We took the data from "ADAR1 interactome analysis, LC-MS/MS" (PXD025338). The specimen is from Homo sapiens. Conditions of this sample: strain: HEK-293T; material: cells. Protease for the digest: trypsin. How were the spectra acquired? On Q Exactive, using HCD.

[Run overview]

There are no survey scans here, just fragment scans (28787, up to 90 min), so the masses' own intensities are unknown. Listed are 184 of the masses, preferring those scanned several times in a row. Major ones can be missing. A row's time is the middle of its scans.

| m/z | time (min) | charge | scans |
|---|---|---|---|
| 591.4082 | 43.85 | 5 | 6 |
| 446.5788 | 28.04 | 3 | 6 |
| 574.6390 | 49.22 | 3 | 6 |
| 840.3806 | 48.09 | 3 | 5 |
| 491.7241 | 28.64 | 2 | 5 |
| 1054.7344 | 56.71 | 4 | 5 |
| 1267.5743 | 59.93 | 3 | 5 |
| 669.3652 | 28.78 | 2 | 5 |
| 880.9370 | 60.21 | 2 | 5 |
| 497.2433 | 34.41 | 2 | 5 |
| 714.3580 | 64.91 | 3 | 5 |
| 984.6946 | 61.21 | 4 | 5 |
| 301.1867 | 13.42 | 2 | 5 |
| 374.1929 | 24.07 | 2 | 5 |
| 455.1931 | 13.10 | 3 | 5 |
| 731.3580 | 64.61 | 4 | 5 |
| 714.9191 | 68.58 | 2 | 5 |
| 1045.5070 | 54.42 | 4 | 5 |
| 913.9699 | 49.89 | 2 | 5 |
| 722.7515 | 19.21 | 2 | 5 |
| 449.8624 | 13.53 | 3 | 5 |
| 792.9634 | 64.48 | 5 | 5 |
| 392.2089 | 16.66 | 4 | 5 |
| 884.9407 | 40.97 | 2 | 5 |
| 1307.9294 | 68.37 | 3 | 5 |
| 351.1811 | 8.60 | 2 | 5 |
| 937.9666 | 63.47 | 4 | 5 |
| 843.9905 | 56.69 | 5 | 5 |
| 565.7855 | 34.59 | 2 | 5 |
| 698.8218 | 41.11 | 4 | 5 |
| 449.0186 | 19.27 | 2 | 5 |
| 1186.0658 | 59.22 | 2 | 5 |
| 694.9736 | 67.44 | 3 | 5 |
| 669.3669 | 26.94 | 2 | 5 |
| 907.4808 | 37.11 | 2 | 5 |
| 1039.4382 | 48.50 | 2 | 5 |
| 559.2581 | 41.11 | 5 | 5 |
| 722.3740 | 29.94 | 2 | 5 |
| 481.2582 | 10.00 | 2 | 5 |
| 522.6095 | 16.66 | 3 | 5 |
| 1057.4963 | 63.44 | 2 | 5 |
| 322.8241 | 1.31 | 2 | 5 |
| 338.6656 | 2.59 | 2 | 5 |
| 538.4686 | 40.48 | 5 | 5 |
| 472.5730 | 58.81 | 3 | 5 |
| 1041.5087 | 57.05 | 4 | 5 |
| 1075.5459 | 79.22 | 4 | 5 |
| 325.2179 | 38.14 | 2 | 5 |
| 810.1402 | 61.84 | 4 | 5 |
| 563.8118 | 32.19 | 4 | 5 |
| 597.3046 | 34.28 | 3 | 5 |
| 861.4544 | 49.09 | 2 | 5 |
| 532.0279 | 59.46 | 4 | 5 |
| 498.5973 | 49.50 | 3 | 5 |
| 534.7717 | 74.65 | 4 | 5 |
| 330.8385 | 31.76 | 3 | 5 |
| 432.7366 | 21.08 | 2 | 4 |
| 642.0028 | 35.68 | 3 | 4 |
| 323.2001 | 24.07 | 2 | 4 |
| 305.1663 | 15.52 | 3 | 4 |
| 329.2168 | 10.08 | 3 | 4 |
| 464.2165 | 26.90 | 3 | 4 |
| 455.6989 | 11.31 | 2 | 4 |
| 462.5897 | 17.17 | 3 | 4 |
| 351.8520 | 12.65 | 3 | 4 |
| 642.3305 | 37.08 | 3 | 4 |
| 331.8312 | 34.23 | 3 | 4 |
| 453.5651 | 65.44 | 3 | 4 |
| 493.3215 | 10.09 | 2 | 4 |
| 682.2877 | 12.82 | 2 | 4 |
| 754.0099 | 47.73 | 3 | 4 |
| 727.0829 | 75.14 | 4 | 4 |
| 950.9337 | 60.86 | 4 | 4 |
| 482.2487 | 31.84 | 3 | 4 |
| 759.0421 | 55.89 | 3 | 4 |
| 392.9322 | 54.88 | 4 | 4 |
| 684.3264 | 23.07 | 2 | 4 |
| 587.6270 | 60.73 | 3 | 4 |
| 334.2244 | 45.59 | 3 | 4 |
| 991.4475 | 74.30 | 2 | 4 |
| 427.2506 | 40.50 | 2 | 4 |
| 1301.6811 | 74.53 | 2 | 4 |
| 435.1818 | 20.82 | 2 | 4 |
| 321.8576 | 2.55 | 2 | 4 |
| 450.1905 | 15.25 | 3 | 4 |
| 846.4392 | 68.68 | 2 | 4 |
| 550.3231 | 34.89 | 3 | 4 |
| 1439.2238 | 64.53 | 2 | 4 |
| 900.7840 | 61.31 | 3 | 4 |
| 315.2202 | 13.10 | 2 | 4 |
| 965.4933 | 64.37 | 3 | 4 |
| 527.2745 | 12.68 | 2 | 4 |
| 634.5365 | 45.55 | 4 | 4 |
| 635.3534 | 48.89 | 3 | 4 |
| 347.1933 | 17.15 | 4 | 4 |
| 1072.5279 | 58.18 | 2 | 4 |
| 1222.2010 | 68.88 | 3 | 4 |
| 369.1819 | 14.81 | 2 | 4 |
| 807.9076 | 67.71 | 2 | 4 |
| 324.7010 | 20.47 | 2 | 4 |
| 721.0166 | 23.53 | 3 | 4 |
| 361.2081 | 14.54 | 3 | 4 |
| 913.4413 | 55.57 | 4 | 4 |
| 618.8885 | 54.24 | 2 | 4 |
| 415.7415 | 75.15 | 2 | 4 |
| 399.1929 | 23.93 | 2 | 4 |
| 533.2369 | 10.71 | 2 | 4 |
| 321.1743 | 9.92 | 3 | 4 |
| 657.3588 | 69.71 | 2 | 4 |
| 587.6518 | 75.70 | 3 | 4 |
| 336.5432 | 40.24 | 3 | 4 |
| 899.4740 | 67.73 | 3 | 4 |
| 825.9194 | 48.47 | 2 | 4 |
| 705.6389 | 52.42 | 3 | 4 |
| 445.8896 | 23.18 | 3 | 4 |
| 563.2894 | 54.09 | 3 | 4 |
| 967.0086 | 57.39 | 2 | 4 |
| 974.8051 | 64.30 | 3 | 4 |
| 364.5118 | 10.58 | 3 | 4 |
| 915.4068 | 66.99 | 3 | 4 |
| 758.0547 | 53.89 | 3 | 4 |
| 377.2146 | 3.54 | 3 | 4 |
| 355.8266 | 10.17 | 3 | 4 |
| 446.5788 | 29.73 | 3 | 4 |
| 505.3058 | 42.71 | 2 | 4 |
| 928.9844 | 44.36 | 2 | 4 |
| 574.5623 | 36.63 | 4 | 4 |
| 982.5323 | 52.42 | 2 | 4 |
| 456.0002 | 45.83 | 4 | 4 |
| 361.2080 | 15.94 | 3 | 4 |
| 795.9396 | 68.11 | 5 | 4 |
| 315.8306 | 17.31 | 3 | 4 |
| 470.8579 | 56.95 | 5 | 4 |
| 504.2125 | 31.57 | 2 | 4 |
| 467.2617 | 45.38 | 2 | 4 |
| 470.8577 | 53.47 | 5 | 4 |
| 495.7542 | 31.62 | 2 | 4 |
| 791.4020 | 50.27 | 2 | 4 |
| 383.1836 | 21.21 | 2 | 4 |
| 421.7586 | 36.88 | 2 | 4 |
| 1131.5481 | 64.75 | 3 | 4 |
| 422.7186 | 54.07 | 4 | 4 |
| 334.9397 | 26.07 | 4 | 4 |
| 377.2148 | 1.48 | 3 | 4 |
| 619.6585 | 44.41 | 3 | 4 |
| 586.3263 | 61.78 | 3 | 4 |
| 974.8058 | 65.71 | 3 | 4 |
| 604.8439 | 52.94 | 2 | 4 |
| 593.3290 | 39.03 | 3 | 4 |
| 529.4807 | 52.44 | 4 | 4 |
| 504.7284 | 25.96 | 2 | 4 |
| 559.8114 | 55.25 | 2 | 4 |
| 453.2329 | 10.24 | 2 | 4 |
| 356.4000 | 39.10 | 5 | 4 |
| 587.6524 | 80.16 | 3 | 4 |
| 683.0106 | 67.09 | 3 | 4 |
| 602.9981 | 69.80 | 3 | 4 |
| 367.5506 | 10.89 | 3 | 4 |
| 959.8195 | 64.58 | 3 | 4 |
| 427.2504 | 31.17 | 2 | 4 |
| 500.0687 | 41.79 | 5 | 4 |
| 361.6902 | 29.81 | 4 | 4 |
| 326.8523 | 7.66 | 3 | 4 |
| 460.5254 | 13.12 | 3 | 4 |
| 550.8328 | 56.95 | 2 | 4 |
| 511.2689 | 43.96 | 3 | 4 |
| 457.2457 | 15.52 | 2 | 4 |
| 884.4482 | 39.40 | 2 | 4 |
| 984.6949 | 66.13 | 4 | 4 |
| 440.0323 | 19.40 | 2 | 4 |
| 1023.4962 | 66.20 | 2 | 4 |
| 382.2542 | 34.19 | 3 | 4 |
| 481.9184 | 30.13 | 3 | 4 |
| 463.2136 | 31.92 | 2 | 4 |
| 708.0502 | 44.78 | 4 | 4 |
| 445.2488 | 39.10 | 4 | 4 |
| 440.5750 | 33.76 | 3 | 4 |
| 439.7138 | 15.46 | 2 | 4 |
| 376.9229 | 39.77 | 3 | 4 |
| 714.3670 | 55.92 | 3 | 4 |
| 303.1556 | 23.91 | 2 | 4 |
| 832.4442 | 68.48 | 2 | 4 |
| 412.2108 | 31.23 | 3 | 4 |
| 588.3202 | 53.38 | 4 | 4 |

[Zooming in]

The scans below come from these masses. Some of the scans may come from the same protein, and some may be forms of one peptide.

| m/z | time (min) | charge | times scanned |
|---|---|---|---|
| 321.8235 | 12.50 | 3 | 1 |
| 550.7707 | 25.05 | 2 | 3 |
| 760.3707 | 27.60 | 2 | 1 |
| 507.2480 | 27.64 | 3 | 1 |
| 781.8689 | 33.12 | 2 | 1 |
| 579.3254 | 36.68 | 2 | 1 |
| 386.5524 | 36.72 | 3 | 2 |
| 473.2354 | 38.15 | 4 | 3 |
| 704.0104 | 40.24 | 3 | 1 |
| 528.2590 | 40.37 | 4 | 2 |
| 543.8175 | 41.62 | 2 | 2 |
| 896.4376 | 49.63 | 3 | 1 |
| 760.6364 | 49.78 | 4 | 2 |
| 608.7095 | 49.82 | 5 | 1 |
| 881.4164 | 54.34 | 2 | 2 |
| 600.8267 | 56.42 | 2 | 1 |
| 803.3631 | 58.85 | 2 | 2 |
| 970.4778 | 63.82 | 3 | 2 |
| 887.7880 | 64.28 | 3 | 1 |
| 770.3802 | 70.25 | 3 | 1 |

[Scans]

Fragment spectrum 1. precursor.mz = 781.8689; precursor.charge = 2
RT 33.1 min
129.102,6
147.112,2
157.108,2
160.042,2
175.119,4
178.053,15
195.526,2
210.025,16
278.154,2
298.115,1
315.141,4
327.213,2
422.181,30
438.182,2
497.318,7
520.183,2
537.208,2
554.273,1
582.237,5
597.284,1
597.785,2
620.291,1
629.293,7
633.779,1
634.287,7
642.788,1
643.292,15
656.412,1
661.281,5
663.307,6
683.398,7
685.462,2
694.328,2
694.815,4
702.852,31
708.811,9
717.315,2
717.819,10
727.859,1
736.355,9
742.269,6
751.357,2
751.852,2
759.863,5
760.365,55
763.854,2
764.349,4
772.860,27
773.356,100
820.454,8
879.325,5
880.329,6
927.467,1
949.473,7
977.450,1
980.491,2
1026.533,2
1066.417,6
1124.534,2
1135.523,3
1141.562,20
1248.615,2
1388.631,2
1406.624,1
Rank 1: [+43.0058]-DRIGTGGQVVDC[+57.0215]SR (more likely than not, 75%)
Fragment annotation:
- 175.12: y1
- 422.18: y3
- 537.21: y4
- 977.45: y9
- 1135.52: y11
- 1248.62: y12
- 702.85: y13++
- 315.14: b2
- 927.47: b9
- 1026.53: b10
- 1141.56: b11
- 1388.63: b13
- 694.82: b13++
- 157.11: y1-H2O
- 520.18: y4-NH3
- 298.12: b2-NH3
- 1124.53: b11-NH3
- 642.79: b12-NH3++
- 772.86: precursor-H2O++
- 773.36: precursor-NH3++
- 327.21: internal RIG

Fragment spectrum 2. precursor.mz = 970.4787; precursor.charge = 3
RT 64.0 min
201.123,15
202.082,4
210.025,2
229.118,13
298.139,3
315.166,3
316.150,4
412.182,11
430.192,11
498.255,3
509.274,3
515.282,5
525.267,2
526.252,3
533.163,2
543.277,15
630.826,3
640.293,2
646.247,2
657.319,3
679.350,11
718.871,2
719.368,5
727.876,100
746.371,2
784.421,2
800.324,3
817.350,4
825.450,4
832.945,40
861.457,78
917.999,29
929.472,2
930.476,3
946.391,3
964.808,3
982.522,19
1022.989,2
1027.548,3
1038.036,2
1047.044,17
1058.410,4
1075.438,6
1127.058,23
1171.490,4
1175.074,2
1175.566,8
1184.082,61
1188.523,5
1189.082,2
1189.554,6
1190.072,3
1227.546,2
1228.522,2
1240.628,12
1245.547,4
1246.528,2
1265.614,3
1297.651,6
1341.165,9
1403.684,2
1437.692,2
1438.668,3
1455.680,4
Rank 1: DLSNINC[+57.0215]EELGPLPPGWEIRNTATGR (almost certain, 99%)
Fragment annotation:
- 509.27: y9++
- 630.83: y11++
- 679.35: y12++
- 727.88: y13++
- 784.42: y14++
- 832.95: y15++
- 861.46: y16++
- 918.00: y17++
- 982.52: y18++
- 1047.04: y19++
- 1127.06: y20++
- 1184.08: y21++
- 1240.63: y22++
- 1297.65: y23++
- 1341.17: y24++
- 229.12: b2
- 316.15: b3
- 430.19: b4
- 543.28: b5
- 657.32: b6
- 817.35: b7
- 946.39: b8
- 1075.44: b9
- 1188.52: b10
- 1245.55: b11
- 1455.68: b13
- 718.87: y13-H2O++
- 719.37: y13-NH3++
- 1038.04: y19-H2O++
- 1175.07: y21-H2O++
- 1175.57: y21-NH3++
- 298.14: b3-H2O
- 412.18: b4-H2O
- 525.27: b5-H2O
- 526.25: b5-NH3
- 640.29: b6-NH3
- 800.32: b7-NH3
- 1058.41: b9-NH3
- 1171.49: b10-NH3
- 1228.52: b11-NH3
- 1438.67: b13-NH3
- 201.12: a2
- 515.28: a5
- 964.81: precursor-NH3+++
- 202.08: internal SN
- 315.17: internal LSN
- 533.16: internal NC[+57.0215]EE

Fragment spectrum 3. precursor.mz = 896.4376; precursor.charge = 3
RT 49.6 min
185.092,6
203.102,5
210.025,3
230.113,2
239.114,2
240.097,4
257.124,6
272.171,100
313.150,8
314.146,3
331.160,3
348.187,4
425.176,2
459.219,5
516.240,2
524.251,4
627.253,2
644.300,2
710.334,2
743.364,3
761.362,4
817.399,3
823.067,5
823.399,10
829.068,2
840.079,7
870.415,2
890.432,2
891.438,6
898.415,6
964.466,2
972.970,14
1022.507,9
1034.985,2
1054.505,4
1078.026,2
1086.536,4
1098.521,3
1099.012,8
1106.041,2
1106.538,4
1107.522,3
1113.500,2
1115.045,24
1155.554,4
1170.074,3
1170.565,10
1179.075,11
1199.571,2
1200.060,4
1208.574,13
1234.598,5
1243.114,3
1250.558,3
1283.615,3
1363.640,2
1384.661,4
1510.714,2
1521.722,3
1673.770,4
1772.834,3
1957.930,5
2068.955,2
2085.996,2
Rank 1: TTQQGQVYFLHTQTGVSTWHDPR (almost certain, 99%)
Fragment annotation:
- 272.17: y2
- 524.25: y4
- 710.33: y5
- 898.42: y7
- 1054.51: y9
- 1155.55: y10
- 1283.62: y11
- 1384.66: y12
- 1521.72: y13
- 761.36: y13++
- 891.44: y15++
- 972.97: y16++
- 1022.51: y17++
- 1086.54: y18++
- 1115.05: y19++
- 1179.08: y20++
- 1243.11: y21++
- 829.07: y21+++
- 203.10: b2
- 331.16: b3
- 459.22: b4
- 516.24: b5
- 644.30: b6
- 743.36: b7
- 817.40: b14++
- 1208.57: b21++
- 964.47: y16-NH3++
- 1078.03: y18-NH3++
- 1106.04: y19-H2O++
- 1106.54: y19-NH3++
- 1170.07: y20-H2O++
- 1170.57: y20-NH3++
- 1234.60: y21-NH3++
- 185.09: b2-H2O
- 313.15: b3-H2O
- 1199.57: b21-H2O++
- 1200.06: b21-NH3++
- 890.43: precursor-H2O+++
- 230.11: internal TQ
- 239.11: internal HT
- 257.12: internal QQ
- 314.15: internal QQG

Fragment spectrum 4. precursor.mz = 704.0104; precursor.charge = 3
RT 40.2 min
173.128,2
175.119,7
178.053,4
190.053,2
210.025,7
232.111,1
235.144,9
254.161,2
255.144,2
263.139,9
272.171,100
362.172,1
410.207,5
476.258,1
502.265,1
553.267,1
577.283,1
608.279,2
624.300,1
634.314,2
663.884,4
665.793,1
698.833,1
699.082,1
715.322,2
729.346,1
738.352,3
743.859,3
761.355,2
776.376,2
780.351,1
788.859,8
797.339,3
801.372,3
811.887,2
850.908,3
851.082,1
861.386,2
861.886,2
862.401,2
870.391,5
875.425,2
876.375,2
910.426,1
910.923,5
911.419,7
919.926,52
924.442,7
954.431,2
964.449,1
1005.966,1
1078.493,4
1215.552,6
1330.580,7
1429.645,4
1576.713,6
Rank 1: VYFVDHNNRTTQFTDPR (almost certain, 99%)
Fragment annotation:
- 175.12: y1
- 272.17: y2
- 743.86: y12++
- 801.37: y13++
- 850.91: y14++
- 924.44: y15++
- 1005.97: y16++
- 263.14: b2
- 410.21: b3
- 624.30: b5
- 761.36: b6
- 738.35: b12++
- 811.89: b13++
- 862.40: b14++
- 919.93: b15++
- 254.16: y2-H2O
- 255.14: y2-NH3
- 729.35: b12-H2O++
- 910.92: b15-H2O++
- 911.42: b15-NH3++
- 235.14: a2
- 362.17: internal FVD

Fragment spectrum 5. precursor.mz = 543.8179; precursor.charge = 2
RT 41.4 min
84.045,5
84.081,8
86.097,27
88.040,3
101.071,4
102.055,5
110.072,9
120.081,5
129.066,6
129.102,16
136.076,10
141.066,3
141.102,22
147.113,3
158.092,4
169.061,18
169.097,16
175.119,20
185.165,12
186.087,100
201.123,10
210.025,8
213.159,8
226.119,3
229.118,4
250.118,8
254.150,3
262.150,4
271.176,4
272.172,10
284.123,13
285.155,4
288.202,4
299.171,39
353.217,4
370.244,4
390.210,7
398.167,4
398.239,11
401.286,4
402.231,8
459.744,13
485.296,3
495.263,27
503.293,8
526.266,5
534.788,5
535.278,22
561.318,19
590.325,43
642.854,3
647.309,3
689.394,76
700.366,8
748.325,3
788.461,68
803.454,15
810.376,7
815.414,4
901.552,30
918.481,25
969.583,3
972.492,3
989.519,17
Rank 1: GQIVVSLQSR (almost certain, 99%)
Fragment annotation:
- 175.12: y1
- 262.15: y2
- 390.21: y3
- 503.29: y4
- 590.33: y5
- 689.39: y6
- 788.46: y7
- 901.55: y8
- 186.09: b2
- 299.17: b3
- 398.24: b4
- 169.06: b2-NH3
- 158.09: a2
- 271.18: a3
- 370.24: a4
- 185.17: internal IV-CO
- 201.12: internal SL
- 213.16: internal IV
- 84.05: immonium Q-NH3
- 86.10: immonium L/I
- 101.07: immonium Q

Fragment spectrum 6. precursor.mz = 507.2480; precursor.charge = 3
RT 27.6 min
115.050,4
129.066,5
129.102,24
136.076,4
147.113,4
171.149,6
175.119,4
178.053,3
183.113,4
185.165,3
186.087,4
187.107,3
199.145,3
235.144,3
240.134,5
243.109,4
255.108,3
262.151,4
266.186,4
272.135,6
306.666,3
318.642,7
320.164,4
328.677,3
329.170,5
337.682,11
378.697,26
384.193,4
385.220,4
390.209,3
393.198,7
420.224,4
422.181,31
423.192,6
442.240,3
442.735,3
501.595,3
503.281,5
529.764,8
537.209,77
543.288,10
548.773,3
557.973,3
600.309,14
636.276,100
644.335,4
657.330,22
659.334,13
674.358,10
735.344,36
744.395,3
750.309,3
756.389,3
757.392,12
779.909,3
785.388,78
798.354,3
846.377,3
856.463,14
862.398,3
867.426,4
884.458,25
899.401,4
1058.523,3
Rank 1: DRIGTGGQVVDC[+57.0215]SR (almost certain, 99%)
Fragment annotation:
- 175.12: y1
- 262.15: y2
- 422.18: y3
- 537.21: y4
- 636.28: y5
- 318.64: y5++
- 735.34: y6
- 272.14: b2
- 385.22: b3
- 442.24: b4
- 543.29: b5
- 600.31: b6
- 657.33: b7
- 329.17: b7++
- 785.39: b8
- 393.20: b8++
- 884.46: b9
- 442.74: b9++
- 846.38: y7-NH3
- 255.11: b2-NH3
- 320.16: b7-H2O++
- 384.19: b8-H2O++
- 867.43: b9-NH3
- 757.39: a8
- 856.46: a9
- 115.05: internal GG
- 171.15: internal VV-CO
- 186.09: internal GQ
- 199.15: internal VV
- 243.11: internal GGQ

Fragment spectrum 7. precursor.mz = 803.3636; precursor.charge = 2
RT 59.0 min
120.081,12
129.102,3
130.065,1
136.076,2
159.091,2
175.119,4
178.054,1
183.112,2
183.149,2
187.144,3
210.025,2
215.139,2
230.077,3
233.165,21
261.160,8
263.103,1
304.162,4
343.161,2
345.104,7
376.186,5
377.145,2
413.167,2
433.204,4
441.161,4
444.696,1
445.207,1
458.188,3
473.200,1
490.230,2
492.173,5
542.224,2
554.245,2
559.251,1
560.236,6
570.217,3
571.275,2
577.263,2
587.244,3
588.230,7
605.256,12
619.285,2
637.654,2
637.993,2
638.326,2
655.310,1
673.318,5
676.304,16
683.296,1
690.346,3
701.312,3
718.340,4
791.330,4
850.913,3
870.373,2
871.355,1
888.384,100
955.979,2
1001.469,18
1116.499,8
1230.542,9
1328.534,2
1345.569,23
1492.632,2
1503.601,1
Rank 1: LFDNDLPDGWEER (almost certain, 99%)
Fragment annotation:
- 175.12: y1
- 304.16: y2
- 433.20: y3
- 619.29: y4
- 676.30: y5
- 791.33: y6
- 888.38: y7
- 444.70: y7++
- 1001.47: y8
- 1116.50: y9
- 1230.54: y10
- 1345.57: y11
- 1492.63: y12
- 261.16: b2
- 376.19: b3
- 490.23: b4
- 605.26: b5
- 718.34: b6
- 870.37: y7-H2O
- 871.36: y7-NH3
- 1328.53: y11-NH3
- 473.20: b4-NH3
- 587.24: b5-H2O
- 588.23: b5-NH3
- 701.31: b6-NH3
- 233.17: a2
- 577.26: a5
- 690.35: a6
- 230.08: internal DN
- 263.10: internal FD
- 343.16: internal NDL
- 345.10: internal DND
- 377.15: internal FDN
- 458.19: internal DNDL
- 492.17: internal FDND
- 120.08: immonium F
- 159.09: immonium W

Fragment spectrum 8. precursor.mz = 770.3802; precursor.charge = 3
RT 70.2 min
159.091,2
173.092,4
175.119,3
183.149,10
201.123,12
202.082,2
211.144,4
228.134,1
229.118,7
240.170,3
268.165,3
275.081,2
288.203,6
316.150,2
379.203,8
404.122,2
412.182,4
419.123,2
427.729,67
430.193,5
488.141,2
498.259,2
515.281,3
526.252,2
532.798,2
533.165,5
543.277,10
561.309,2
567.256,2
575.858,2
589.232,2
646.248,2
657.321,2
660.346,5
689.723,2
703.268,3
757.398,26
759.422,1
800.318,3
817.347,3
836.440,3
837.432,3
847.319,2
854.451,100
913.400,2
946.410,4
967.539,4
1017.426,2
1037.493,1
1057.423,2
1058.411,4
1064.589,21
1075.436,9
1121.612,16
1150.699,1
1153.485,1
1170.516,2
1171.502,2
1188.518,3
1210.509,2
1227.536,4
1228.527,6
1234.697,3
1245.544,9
Relative to scan 2, the neutral mass is about 600.30 Da lighter. The peaks in common include scan 2's b3, b4, b5, b6, b7, b9, b10 and b11. Moved by the same mass, divided by the ion's charge: scan 2's y12++ to 379.20 (y6++ here), y13++ to 427.73 (y7++ here), y15++ to 532.80 (y9++ here), y16++ to 561.31 (y10++ here).
Rank 1: DLSNINC[+57.0215]EELGPLPPGWEIR (almost certain, 99%)
Fragment annotation:
- 175.12: y1
- 288.20: y2
- 660.35: y5
- 757.40: y6
- 379.20: y6++
- 854.45: y7
- 427.73: y7++
- 967.54: y8
- 1064.59: y9
- 532.80: y9++
- 1121.61: y10
- 561.31: y10++
- 1234.70: y11
- 229.12: b2
- 316.15: b3
- 430.19: b4
- 543.28: b5
- 657.32: b6
- 817.35: b7
- 1075.44: b9
- 1188.52: b10
- 1245.54: b11
- 836.44: y7-H2O
- 837.43: y7-NH3
- 412.18: b4-H2O
- 526.25: b5-NH3
- 800.32: b7-NH3
- 1057.42: b9-H2O
- 1058.41: b9-NH3
- 1170.52: b10-H2O
- 1171.50: b10-NH3
- 1227.54: b11-H2O
- 201.12: a2
- 515.28: a5
- 183.15: internal PL-CO
- 202.08: internal SN
- 211.14: internal PL
- 228.13: internal NI
- 268.17: internal LGP
- 275.08: internal NC[+57.0215]
- 404.12: internal NC[+57.0215]E
- 419.12: internal C[+57.0215]EE
- 533.17: internal NC[+57.0215]EE
- 567.26: internal PPGWE
- 159.09: immonium W

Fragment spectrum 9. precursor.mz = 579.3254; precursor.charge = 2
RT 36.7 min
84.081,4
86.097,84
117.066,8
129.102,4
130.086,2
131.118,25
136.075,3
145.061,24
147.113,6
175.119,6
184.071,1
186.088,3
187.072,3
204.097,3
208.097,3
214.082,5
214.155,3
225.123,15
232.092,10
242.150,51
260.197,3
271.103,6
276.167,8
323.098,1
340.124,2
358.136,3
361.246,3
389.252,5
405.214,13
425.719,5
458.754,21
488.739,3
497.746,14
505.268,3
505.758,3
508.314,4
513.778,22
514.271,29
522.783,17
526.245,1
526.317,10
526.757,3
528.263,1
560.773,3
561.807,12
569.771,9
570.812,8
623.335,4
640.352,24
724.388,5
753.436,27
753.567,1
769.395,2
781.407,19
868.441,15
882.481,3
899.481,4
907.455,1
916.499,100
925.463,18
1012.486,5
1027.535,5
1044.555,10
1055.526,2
Rank 1: IQYLNHITR (almost certain, 99%)
Fragment annotation:
- 175.12: y1
- 276.17: y2
- 389.25: y3
- 640.35: y5
- 753.44: y6
- 916.50: y7
- 458.75: y7++
- 1044.56: y8
- 522.78: y8++
- 242.15: b2
- 405.21: b3
- 769.40: b6
- 882.48: b7
- 899.48: y7-NH3
- 1027.54: y8-NH3
- 513.78: y8-H2O++
- 514.27: y8-NH3++
- 225.12: b2-NH3
- 214.16: a2
- 570.81: precursor-NH3++
- 86.10: immonium L/I
- 136.08: immonium Y

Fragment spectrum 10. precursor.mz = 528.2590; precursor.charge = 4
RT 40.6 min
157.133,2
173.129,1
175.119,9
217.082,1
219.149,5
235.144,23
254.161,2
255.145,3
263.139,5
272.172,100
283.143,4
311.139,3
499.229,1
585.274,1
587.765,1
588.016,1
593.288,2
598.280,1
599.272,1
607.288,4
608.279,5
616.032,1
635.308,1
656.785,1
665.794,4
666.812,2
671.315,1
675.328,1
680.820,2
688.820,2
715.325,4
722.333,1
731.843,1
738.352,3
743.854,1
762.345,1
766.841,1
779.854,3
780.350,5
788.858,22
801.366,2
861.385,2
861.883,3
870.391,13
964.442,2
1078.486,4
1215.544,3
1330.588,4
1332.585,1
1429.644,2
Same neutral mass as scan 4, in a different charge state and at about the same time. The peaks in common include that scan's b2, b12++, y1, y2, y12++ and y13++.
Rank 1: VYFVDHNNRTTQFTDPR (highly likely, 90%)
Fragment annotation:
- 175.12: y1
- 272.17: y2
- 635.31: y5
- 675.33: y11++
- 743.85: y12++
- 801.37: y13++
- 263.14: b2
- 738.35: b12++
- 254.16: y2-H2O
- 255.15: y2-NH3
- 666.81: y11-NH3++
- 235.14: a2
- 217.08: internal TD
- 283.14: internal YF-CO
- 311.14: internal YF
- 499.23: internal FVDH

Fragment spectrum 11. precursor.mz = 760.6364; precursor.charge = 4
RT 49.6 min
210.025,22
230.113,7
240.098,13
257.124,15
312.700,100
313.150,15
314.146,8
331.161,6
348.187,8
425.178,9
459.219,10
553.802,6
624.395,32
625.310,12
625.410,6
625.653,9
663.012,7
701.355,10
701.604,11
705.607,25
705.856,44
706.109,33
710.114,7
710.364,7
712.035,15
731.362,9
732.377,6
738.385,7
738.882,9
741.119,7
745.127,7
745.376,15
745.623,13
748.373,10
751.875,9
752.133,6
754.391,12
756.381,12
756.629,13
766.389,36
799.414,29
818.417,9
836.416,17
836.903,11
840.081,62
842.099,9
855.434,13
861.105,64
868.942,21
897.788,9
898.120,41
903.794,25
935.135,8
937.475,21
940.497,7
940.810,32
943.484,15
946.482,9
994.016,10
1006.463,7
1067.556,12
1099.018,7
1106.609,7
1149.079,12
Against scan 3, the neutral mass is about 352.23 Da heavier. Shared peaks include scan 3's b3 and b4. Shifted by that mass, divided by the ion's charge: scan 3's y2 to 624.40 (y5 here), y13++ to 937.48 (y16++ here), y15++ to 1067.56 (y18++ here), y16++ to 1149.08 (y19++ here), y21+++ to 946.48 (y24+++ here).
Rank 1: TTQQGQVYFLHTQTGVSTWHDPRVPR (almost certain, 99%)
Fragment annotation:
- 624.40: y5
- 312.70: y5++
- 754.39: y13++
- 818.42: y14++
- 868.94: y15++
- 937.48: y16++
- 994.02: y17++
- 663.01: y17+++
- 1067.56: y18++
- 712.04: y18+++
- 1149.08: y19++
- 766.39: y19+++
- 799.41: y20+++
- 842.10: y21+++
- 861.11: y22+++
- 903.79: y23+++
- 946.48: y24+++
- 710.11: y24++++
- 331.16: b3
- 459.22: b4
- 313.15: b3-H2O
- 836.90: b15-H2O++
- 756.38: precursor-NH3++++
- 230.11: internal TQ
- 257.12: internal QQ
- 314.15: internal QQG
- 710.36: y24++++ 13C
- 756.63: precursor-NH3++++ 13C

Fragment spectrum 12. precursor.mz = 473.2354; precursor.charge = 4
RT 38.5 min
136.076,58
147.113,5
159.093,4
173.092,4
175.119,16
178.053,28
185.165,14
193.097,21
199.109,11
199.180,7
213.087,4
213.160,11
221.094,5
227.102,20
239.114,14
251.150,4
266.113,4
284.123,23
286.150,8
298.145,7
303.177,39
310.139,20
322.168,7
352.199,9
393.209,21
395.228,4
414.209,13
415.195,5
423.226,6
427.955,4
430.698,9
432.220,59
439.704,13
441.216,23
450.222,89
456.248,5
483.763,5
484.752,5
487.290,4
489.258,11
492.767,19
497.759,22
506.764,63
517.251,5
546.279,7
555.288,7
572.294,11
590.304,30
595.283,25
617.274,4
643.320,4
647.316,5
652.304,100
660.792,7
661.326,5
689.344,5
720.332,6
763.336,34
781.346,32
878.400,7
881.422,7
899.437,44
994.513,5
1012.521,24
Rank 1: THLHTPPDLPEGYEQR (almost certain, 99%)
Fragment annotation:
- 175.12: y1
- 303.18: y2
- 432.22: y3
- 595.28: y4
- 298.15: y4++
- 652.30: y5
- 781.35: y6
- 878.40: y7
- 439.70: y7++
- 239.11: b2
- 352.20: b3
- 489.26: b4
- 590.30: b5
- 899.44: b8
- 450.22: b8++
- 1012.52: b9
- 506.76: b9++
- 555.29: b10++
- 286.15: y2-NH3
- 414.21: y3-H2O
- 415.20: y3-NH3
- 763.34: y6-H2O
- 430.70: y7-H2O++
- 572.29: b5-H2O
- 881.42: b8-H2O
- 441.22: b8-H2O++
- 994.51: b9-H2O
- 497.76: b9-H2O++
- 199.11: internal TP
- 213.09: internal PD
- 227.10: internal PE
- 251.15: internal HL
- 266.11: internal PEG-H2O
- 284.12: internal PEG
- 310.14: internal PPD
- 423.23: internal PPDL
- 136.08: immonium Y

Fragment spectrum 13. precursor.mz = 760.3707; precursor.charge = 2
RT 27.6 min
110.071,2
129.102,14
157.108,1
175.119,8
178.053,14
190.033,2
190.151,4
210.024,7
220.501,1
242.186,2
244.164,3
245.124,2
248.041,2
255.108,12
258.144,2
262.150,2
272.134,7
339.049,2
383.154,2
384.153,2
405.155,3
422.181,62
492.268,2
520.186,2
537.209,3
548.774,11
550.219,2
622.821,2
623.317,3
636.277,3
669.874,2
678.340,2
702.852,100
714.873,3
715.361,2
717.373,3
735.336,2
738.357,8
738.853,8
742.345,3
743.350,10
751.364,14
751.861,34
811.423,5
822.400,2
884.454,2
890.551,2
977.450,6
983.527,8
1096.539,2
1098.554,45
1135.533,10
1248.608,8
Same neutral mass as scan 6, in a different charge state and at about the same time. Recurring here: scan 6's b2, b9, y1, y2, y3, y4, y5 and y6.
Rank 1: DRIGTGGQVVDC[+57.0215]SR (almost certain, 99%)
Fragment annotation:
- 175.12: y1
- 262.15: y2
- 422.18: y3
- 537.21: y4
- 636.28: y5
- 735.34: y6
- 977.45: y9
- 1135.53: y11
- 1248.61: y12
- 702.85: y13++
- 272.13: b2
- 884.45: b9
- 983.53: b10
- 492.27: b10++
- 1098.55: b11
- 157.11: y1-H2O
- 245.12: y2-NH3
- 405.16: y3-NH3
- 520.19: y4-NH3
- 255.11: b2-NH3
- 751.36: precursor-H2O++
- 751.86: precursor-NH3++

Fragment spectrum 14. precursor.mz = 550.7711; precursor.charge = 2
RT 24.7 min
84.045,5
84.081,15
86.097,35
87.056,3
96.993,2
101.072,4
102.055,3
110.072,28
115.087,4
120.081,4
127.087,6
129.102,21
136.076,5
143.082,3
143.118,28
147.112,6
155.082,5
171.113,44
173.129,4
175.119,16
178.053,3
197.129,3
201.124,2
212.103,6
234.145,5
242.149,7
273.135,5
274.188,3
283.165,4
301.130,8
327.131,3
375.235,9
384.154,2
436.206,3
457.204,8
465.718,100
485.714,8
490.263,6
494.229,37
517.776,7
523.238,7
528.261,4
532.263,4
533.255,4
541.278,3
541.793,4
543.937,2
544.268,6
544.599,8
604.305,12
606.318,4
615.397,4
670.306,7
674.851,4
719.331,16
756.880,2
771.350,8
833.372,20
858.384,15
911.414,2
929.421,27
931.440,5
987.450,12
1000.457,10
Rank 1: LGPNDNDTVR (almost certain, 99%)
Fragment annotation:
- 175.12: y1
- 274.19: y2
- 375.24: y3
- 490.26: y4
- 604.31: y5
- 719.33: y6
- 833.37: y7
- 465.72: y8++
- 987.45: y9
- 494.23: y9++
- 171.11: b2
- 457.20: y8-NH3++
- 485.71: y9-NH3++
- 143.12: a2
- 127.09: internal GP-CO
- 155.08: internal GP
- 173.13: internal TV-CO
- 201.12: internal TV
- 212.10: internal PN
- 327.13: internal PND
- 384.15: internal GPND
- 86.10: immonium L/I
- 87.06: immonium N

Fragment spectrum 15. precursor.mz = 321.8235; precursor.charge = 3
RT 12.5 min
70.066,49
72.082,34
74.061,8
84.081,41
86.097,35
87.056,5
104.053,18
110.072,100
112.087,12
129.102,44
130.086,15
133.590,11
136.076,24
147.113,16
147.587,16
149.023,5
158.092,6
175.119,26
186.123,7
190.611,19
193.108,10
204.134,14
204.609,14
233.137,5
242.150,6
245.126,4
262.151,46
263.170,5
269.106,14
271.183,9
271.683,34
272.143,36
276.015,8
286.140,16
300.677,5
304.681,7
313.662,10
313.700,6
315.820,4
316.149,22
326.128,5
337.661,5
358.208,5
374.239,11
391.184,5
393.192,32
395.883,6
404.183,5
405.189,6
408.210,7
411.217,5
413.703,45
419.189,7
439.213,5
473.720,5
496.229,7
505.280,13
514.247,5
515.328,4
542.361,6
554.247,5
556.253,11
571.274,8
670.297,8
Rank 1: HRNYMSR (almost certain, 99%)
Fragment annotation:
- 175.12: y1
- 262.15: y2
- 393.19: y3
- 556.25: y4
- 670.30: y5
- 413.70: y6++
- 147.59: b2++
- 408.21: b3
- 204.61: b3++
- 571.27: b4
- 286.14: b4++
- 158.09: y1-NH3
- 245.13: y2-NH3
- 405.19: y6-NH3++
- 391.18: b3-NH3
- 554.25: b4-NH3
- 315.82: precursor-H2O+++
- 316.15: precursor-NH3+++
- 87.06: immonium N
- 104.05: immonium M
- 110.07: immonium H
- 112.09: immonium R-NH3
- 136.08: immonium Y

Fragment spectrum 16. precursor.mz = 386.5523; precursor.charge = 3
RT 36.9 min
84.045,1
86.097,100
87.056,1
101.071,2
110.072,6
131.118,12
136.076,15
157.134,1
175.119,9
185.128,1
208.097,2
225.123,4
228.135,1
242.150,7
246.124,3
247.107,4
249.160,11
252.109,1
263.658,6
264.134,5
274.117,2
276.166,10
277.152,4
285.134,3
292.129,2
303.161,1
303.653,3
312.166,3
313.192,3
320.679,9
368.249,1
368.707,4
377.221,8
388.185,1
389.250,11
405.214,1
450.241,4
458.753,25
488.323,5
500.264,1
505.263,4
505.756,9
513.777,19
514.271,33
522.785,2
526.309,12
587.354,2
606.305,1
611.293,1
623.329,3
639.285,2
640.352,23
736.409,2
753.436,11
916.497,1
Same neutral mass as scan 9, at another charge and at about the same time. Shared peaks include scan 9's y1, y2, y3, y5, y6, y7, y7++ and y8++.
Rank 1: IQYLNHITR (almost certain, 99%)
Fragment annotation:
- 175.12: y1
- 276.17: y2
- 389.25: y3
- 526.31: y4
- 263.66: y4++
- 640.35: y5
- 320.68: y5++
- 753.44: y6
- 377.22: y6++
- 916.50: y7
- 458.75: y7++
- 522.79: y8++
- 242.15: b2
- 405.21: b3
- 623.33: y5-NH3
- 312.17: y5-NH3++
- 736.41: y6-NH3
- 368.71: y6-NH3++
- 450.24: y7-NH3++
- 513.78: y8-H2O++
- 514.27: y8-NH3++
- 225.12: b2-NH3
- 388.19: b3-NH3
- 228.14: internal LN
- 249.16: internal YL-CO
- 252.11: internal NH
- 264.13: internal QY-CO
- 277.15: internal YL
- 292.13: internal QY
- 84.05: immonium Q-NH3
- 86.10: immonium L/I
- 87.06: immonium N
- 101.07: immonium Q
- 110.07: immonium H
- 136.08: immonium Y

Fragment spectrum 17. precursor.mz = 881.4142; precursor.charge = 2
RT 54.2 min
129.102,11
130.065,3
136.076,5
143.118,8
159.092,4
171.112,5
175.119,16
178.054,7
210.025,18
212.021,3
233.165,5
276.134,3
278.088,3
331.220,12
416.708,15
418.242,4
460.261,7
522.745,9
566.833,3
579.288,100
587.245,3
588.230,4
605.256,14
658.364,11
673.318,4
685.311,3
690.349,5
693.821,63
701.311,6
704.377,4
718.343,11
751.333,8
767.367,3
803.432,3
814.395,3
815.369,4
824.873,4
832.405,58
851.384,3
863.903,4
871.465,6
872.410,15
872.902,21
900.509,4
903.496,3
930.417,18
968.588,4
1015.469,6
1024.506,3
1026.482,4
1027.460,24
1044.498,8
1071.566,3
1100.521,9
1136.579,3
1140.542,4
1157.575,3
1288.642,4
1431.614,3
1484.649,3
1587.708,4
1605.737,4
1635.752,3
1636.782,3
Against scan 7, the neutral mass is about 156.10 Da heavier. The peaks in common include scan 7's b5, b6 and y1. Shifted by that mass, divided by the ion's charge: that scan's y2 to 460.26 (y3 here), y5 to 832.41 (y6 here), y7 to 1044.50 (y8 here), y7++ to 522.75 (y8++ here), y8 to 1157.58 (y9 here).
Rank 1: LFDNDLPDGWEERR (almost certain, 99%)
Fragment annotation:
- 175.12: y1
- 331.22: y2
- 460.26: y3
- 832.41: y6
- 1044.50: y8
- 522.75: y8++
- 1157.58: y9
- 579.29: y9++
- 693.82: y11++
- 751.33: y12++
- 824.87: y13++
- 605.26: b5
- 718.34: b6
- 930.42: b8
- 1431.61: b12
- 1587.71: b13
- 814.40: y6-H2O
- 815.37: y6-NH3
- 1026.48: y8-H2O
- 1027.46: y8-NH3
- 1140.54: y9-NH3
- 685.31: y11-NH3++
- 1484.65: y12-NH3
- 587.25: b5-H2O
- 588.23: b5-NH3
- 701.31: b6-NH3
- 233.17: a2
- 690.35: a6
- 872.41: precursor-H2O++
- 872.90: precursor-NH3++
- 159.09: immonium W

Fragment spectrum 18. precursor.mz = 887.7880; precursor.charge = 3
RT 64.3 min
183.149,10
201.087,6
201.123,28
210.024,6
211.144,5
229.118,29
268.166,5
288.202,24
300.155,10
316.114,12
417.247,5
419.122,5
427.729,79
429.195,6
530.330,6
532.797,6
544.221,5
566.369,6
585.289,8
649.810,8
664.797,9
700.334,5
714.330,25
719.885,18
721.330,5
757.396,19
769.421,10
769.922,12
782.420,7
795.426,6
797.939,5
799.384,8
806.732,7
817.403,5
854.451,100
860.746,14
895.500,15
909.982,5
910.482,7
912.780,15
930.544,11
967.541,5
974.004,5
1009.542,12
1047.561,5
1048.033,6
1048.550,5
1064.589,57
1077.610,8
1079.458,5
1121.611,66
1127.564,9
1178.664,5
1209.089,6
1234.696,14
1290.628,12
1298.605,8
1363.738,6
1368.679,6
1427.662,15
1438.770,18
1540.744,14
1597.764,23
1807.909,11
Compared with scan 8, the neutral mass is about 352.22 Da heavier. The peaks in common include that scan's y6, y7, y7++, y8, y9, y9++, y10 and y11. Shifted by that mass: scan 8's b4 to 782.42 (b7 here), b5 to 895.50 (b8 here), b6 to 1009.54 (b9 here), b9 to 1427.66 (b12 here), b10 to 1540.74 (b13 here).
Rank 1: VPRDLSNINC[+57.0215]EELGPLPPGWEIR (almost certain, 99%)
Fragment annotation:
- 288.20: y2
- 417.25: y3
- 757.40: y6
- 854.45: y7
- 427.73: y7++
- 967.54: y8
- 1064.59: y9
- 532.80: y9++
- 1121.61: y10
- 1234.70: y11
- 1363.74: y12
- 782.42: b7
- 895.50: b8
- 1009.54: b9
- 585.29: b10++
- 1298.61: b11
- 649.81: b11++
- 1427.66: b12
- 714.33: b12++
- 1540.74: b13
- 1597.76: b14
- 799.38: b14++
- 1807.91: b16
- 1047.56: y9-NH3
- 183.15: internal PL-CO
- 201.12: internal LS
- 211.14: internal PL
- 229.12: internal DL
- 268.17: internal LGP
- 300.16: internal ELG
- 419.12: internal C[+57.0215]EE
- 429.20: internal EELG

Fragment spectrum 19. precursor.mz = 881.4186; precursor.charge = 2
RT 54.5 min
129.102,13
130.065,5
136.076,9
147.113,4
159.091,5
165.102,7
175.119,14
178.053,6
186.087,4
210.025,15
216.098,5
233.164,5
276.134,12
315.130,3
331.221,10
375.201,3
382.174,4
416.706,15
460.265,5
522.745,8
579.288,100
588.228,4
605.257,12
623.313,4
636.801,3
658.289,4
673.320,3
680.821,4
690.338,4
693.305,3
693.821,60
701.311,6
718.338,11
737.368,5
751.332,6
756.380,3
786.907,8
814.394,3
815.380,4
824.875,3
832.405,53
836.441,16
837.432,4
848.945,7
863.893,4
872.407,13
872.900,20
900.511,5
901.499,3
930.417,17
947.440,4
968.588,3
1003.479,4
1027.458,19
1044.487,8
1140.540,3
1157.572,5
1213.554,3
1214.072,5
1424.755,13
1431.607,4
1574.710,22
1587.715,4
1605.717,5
Same precursor as scan 17 and at about the same time. The peaks in common include scan 17's y6, y8, y8++, y9, y9++, y11++, y12++ and y13++.
Rank 1: LFDNDLPDGWEERR (highly likely, 90%)
Fragment annotation:
- 175.12: y1
- 331.22: y2
- 460.27: y3
- 832.41: y6
- 947.44: y7
- 1044.49: y8
- 522.75: y8++
- 1157.57: y9
- 579.29: y9++
- 636.80: y10++
- 693.82: y11++
- 751.33: y12++
- 824.88: y13++
- 605.26: b5
- 718.34: b6
- 815.38: b7
- 930.42: b8
- 1431.61: b12
- 1587.72: b13
- 814.39: y6-H2O
- 1027.46: y8-NH3
- 1140.54: y9-NH3
- 588.23: b5-NH3
- 701.31: b6-NH3
- 233.16: a2
- 872.41: precursor-H2O++
- 872.90: precursor-NH3++
- 159.09: immonium W

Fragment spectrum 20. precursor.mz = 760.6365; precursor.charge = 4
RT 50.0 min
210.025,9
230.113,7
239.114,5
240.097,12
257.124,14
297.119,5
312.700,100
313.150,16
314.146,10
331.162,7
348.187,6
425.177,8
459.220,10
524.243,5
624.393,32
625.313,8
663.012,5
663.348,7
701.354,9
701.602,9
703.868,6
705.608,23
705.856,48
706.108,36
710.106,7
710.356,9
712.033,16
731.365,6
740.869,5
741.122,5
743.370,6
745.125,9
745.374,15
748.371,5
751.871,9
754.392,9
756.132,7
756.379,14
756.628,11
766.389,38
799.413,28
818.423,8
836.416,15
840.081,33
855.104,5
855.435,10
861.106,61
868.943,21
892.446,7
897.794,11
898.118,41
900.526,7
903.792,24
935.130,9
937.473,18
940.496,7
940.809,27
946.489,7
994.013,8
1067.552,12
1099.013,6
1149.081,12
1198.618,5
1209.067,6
The same precursor as scan 11 and at about the same time. The peaks in common include that scan's y18++, y18+++, y19++, y19+++, y20+++, y22+++, y23+++ and y24++++.
Rank 1: TTQQGQVYFLHTQTGVSTWHDPRVPR (almost certain, 99%)
Fragment annotation:
- 624.39: y5
- 312.70: y5++
- 703.87: y12++
- 754.39: y13++
- 818.42: y14++
- 868.94: y15++
- 937.47: y16++
- 625.31: y16+++
- 994.01: y17++
- 663.01: y17+++
- 1067.55: y18++
- 712.03: y18+++
- 1149.08: y19++
- 766.39: y19+++
- 1198.62: y20++
- 799.41: y20+++
- 861.11: y22+++
- 903.79: y23+++
- 710.11: y24++++
- 331.16: b3
- 459.22: b4
- 743.37: b7
- 313.15: b3-H2O
- 756.13: precursor-H2O++++
- 756.38: precursor-NH3++++
- 230.11: internal TQ
- 239.11: internal HT
- 257.12: internal QQ
- 314.15: internal QQG
- 663.35: y17+++ 13C
- 710.36: y24++++ 13C
- 756.63: precursor-NH3++++ 13C

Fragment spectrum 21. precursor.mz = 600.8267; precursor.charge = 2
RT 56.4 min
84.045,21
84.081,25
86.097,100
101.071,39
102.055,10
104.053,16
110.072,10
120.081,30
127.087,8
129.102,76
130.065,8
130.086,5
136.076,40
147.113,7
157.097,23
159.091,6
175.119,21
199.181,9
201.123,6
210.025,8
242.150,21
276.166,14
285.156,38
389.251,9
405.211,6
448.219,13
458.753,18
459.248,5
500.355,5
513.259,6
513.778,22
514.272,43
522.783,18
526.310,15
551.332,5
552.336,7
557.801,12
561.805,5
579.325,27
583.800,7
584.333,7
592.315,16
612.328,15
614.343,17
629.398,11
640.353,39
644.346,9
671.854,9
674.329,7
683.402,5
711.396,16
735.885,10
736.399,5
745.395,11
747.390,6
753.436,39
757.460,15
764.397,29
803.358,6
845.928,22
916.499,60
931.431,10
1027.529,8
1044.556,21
Against scan 9, this peptide measures about 43.00 Da heavier. Recurring here: scan 9's y2, y3, y5, y6, y7, y7++, y8 and y8++. Shifted by that mass: scan 9's b2 to 285.16, b3 to 448.22.
Rank 1: [+43.0058]-IQYLNHITR (highly likely, 90%)
Fragment annotation:
- 175.12: y1
- 276.17: y2
- 389.25: y3
- 526.31: y4
- 640.35: y5
- 753.44: y6
- 916.50: y7
- 458.75: y7++
- 1044.56: y8
- 522.78: y8++
- 157.10: b1
- 285.16: b2
- 448.22: b3
- 1027.53: y8-NH3
- 514.27: y8-NH3++
- 129.10: a1
- 592.32: precursor-NH3++
- 405.21: internal QYL
- 84.05: immonium Q-NH3
- 86.10: immonium L/I
- 101.07: immonium Q
- 110.07: immonium H
- 136.08: immonium Y

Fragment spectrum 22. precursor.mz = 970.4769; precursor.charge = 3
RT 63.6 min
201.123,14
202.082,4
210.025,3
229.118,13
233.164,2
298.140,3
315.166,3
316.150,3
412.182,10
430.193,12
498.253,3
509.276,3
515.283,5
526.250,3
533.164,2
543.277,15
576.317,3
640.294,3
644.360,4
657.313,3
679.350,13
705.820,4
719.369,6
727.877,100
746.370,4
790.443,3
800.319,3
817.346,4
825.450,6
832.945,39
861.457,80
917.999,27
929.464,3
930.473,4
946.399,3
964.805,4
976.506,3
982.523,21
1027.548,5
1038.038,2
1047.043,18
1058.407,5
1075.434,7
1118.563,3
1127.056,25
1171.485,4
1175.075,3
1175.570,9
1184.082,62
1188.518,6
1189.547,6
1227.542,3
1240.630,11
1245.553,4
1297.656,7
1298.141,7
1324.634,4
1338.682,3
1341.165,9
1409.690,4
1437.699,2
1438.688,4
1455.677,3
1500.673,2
The same precursor as scan 2 and at about the same time. The peaks in common include that scan's y17++, y18++, y19++, y20++, y21++, y22++, y23++ and y24++.
Rank 1: DLSNINC[+57.0215]EELGPLPPGWEIRNTATGR (almost certain, 99%)
Fragment annotation:
- 509.28: y9++
- 679.35: y12++
- 727.88: y13++
- 832.95: y15++
- 861.46: y16++
- 918.00: y17++
- 982.52: y18++
- 1047.04: y19++
- 1127.06: y20++
- 1184.08: y21++
- 1240.63: y22++
- 1297.66: y23++
- 1341.17: y24++
- 229.12: b2
- 316.15: b3
- 430.19: b4
- 543.28: b5
- 657.31: b6
- 817.35: b7
- 946.40: b8
- 1075.43: b9
- 1188.52: b10
- 1245.55: b11
- 1455.68: b13
- 719.37: y13-NH3++
- 1038.04: y19-H2O++
- 1175.08: y21-H2O++
- 1175.57: y21-NH3++
- 298.14: b3-H2O
- 412.18: b4-H2O
- 526.25: b5-NH3
- 640.29: b6-NH3
- 800.32: b7-NH3
- 1058.41: b9-NH3
- 1171.49: b10-NH3
- 1227.54: b11-H2O
- 201.12: a2
- 515.28: a5
- 964.81: precursor-NH3+++
- 202.08: internal SN
- 315.17: internal LSN
- 533.16: internal NC[+57.0215]EE

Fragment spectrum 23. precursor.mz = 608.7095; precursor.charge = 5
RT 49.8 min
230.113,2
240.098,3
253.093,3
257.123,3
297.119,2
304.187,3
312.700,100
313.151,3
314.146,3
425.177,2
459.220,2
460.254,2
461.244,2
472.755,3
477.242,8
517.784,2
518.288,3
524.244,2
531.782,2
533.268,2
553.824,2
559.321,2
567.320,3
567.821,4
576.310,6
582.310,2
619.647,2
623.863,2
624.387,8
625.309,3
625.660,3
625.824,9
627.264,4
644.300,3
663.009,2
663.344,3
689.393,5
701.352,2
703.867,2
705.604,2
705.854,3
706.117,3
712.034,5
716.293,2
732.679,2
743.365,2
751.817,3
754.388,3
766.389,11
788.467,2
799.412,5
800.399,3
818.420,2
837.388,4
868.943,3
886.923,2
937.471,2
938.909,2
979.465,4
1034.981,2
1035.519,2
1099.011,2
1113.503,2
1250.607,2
Same neutral mass as scan 11, at another charge and at about the same time. The peaks in common include that scan's y13++, y14++, y15++, y16++, y17+++, y18+++, y19+++ and y20+++.
Rank 1: TTQQGQVYFLHTQTGVSTWHDPRVPR (almost certain, 99%)
Fragment annotation:
- 624.39: y5
- 312.70: y5++
- 531.78: y8++
- 582.31: y9++
- 625.82: y10++
- 703.87: y12++
- 754.39: y13++
- 818.42: y14++
- 868.94: y15++
- 937.47: y16++
- 663.01: y17+++
- 712.03: y18+++
- 766.39: y19+++
- 799.41: y20+++
- 459.22: b4
- 644.30: b6
- 743.37: b7
- 304.19: y5-NH3++
- 313.15: b3-H2O
- 627.26: b6-NH3
- 837.39: b15-NH3++
- 886.92: b16-NH3++
- 230.11: internal TQ
- 253.09: internal HD
- 257.12: internal QQ
- 314.15: internal QQG
- 663.34: y17+++ 13C

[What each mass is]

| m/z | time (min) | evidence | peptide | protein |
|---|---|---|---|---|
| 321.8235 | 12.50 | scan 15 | HRNYMSR | SMURF2 |
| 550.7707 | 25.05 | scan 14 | LGPNDNDTVR | SMURF2 |
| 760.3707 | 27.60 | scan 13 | DRIGTGGQVVDC[+57.0215]SR | SMURF2 |
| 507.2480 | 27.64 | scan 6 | DRIGTGGQVVDC[+57.0215]SR | SMURF2 |
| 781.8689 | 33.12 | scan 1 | [+43.0058]-DRIGTGGQVVDC[+57.0215]SR (uncertain) | SMURF2, if the peptide is right |
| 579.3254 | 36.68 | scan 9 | IQYLNHITR | SMURF2 |
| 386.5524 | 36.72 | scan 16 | IQYLNHITR | SMURF2 |
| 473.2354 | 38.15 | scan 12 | THLHTPPDLPEGYEQR | SMURF2 |
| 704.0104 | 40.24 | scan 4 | VYFVDHNNRTTQFTDPR | SMURF2 |
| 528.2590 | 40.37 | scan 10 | VYFVDHNNRTTQFTDPR | SMURF2 |
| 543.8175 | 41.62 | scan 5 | GQIVVSLQSR | SMURF2 |
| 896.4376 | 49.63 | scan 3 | TTQQGQVYFLHTQTGVSTWHDPR | SMURF2 |
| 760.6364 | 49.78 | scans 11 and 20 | TTQQGQVYFLHTQTGVSTWHDPRVPR | SMURF2 |
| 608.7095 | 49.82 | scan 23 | TTQQGQVYFLHTQTGVSTWHDPRVPR | SMURF2 |
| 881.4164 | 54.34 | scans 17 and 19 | LFDNDLPDGWEERR | SMURF2 |
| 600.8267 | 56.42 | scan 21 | [+43.0058]-IQYLNHITR | SMURF2 |
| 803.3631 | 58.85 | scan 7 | LFDNDLPDGWEER | SMURF2 |
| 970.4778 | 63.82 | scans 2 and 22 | DLSNINC[+57.0215]EELGPLPPGWEIRNTATGR | SMURF2 |
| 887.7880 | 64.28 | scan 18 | VPRDLSNINC[+57.0215]EELGPLPPGWEIR | SMURF2 |
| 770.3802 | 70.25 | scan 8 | DLSNINC[+57.0215]EELGPLPPGWEIR | SMURF2 |

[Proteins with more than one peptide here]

- Scans 2, 3, 4, 5, 6, 7, 8, 9, 10, 11, 12, 13, 14, 15, 16, 17, 18, 19, 20, 21, 22 and 23: 14 peptides of E3 ubiquitin-protein ligase SMURF2 (SMURF2, Q9HAU4). These scans cover residues 120-167, 173-181 and 238-329 of its 748 residues. Scan 1 may belong here too.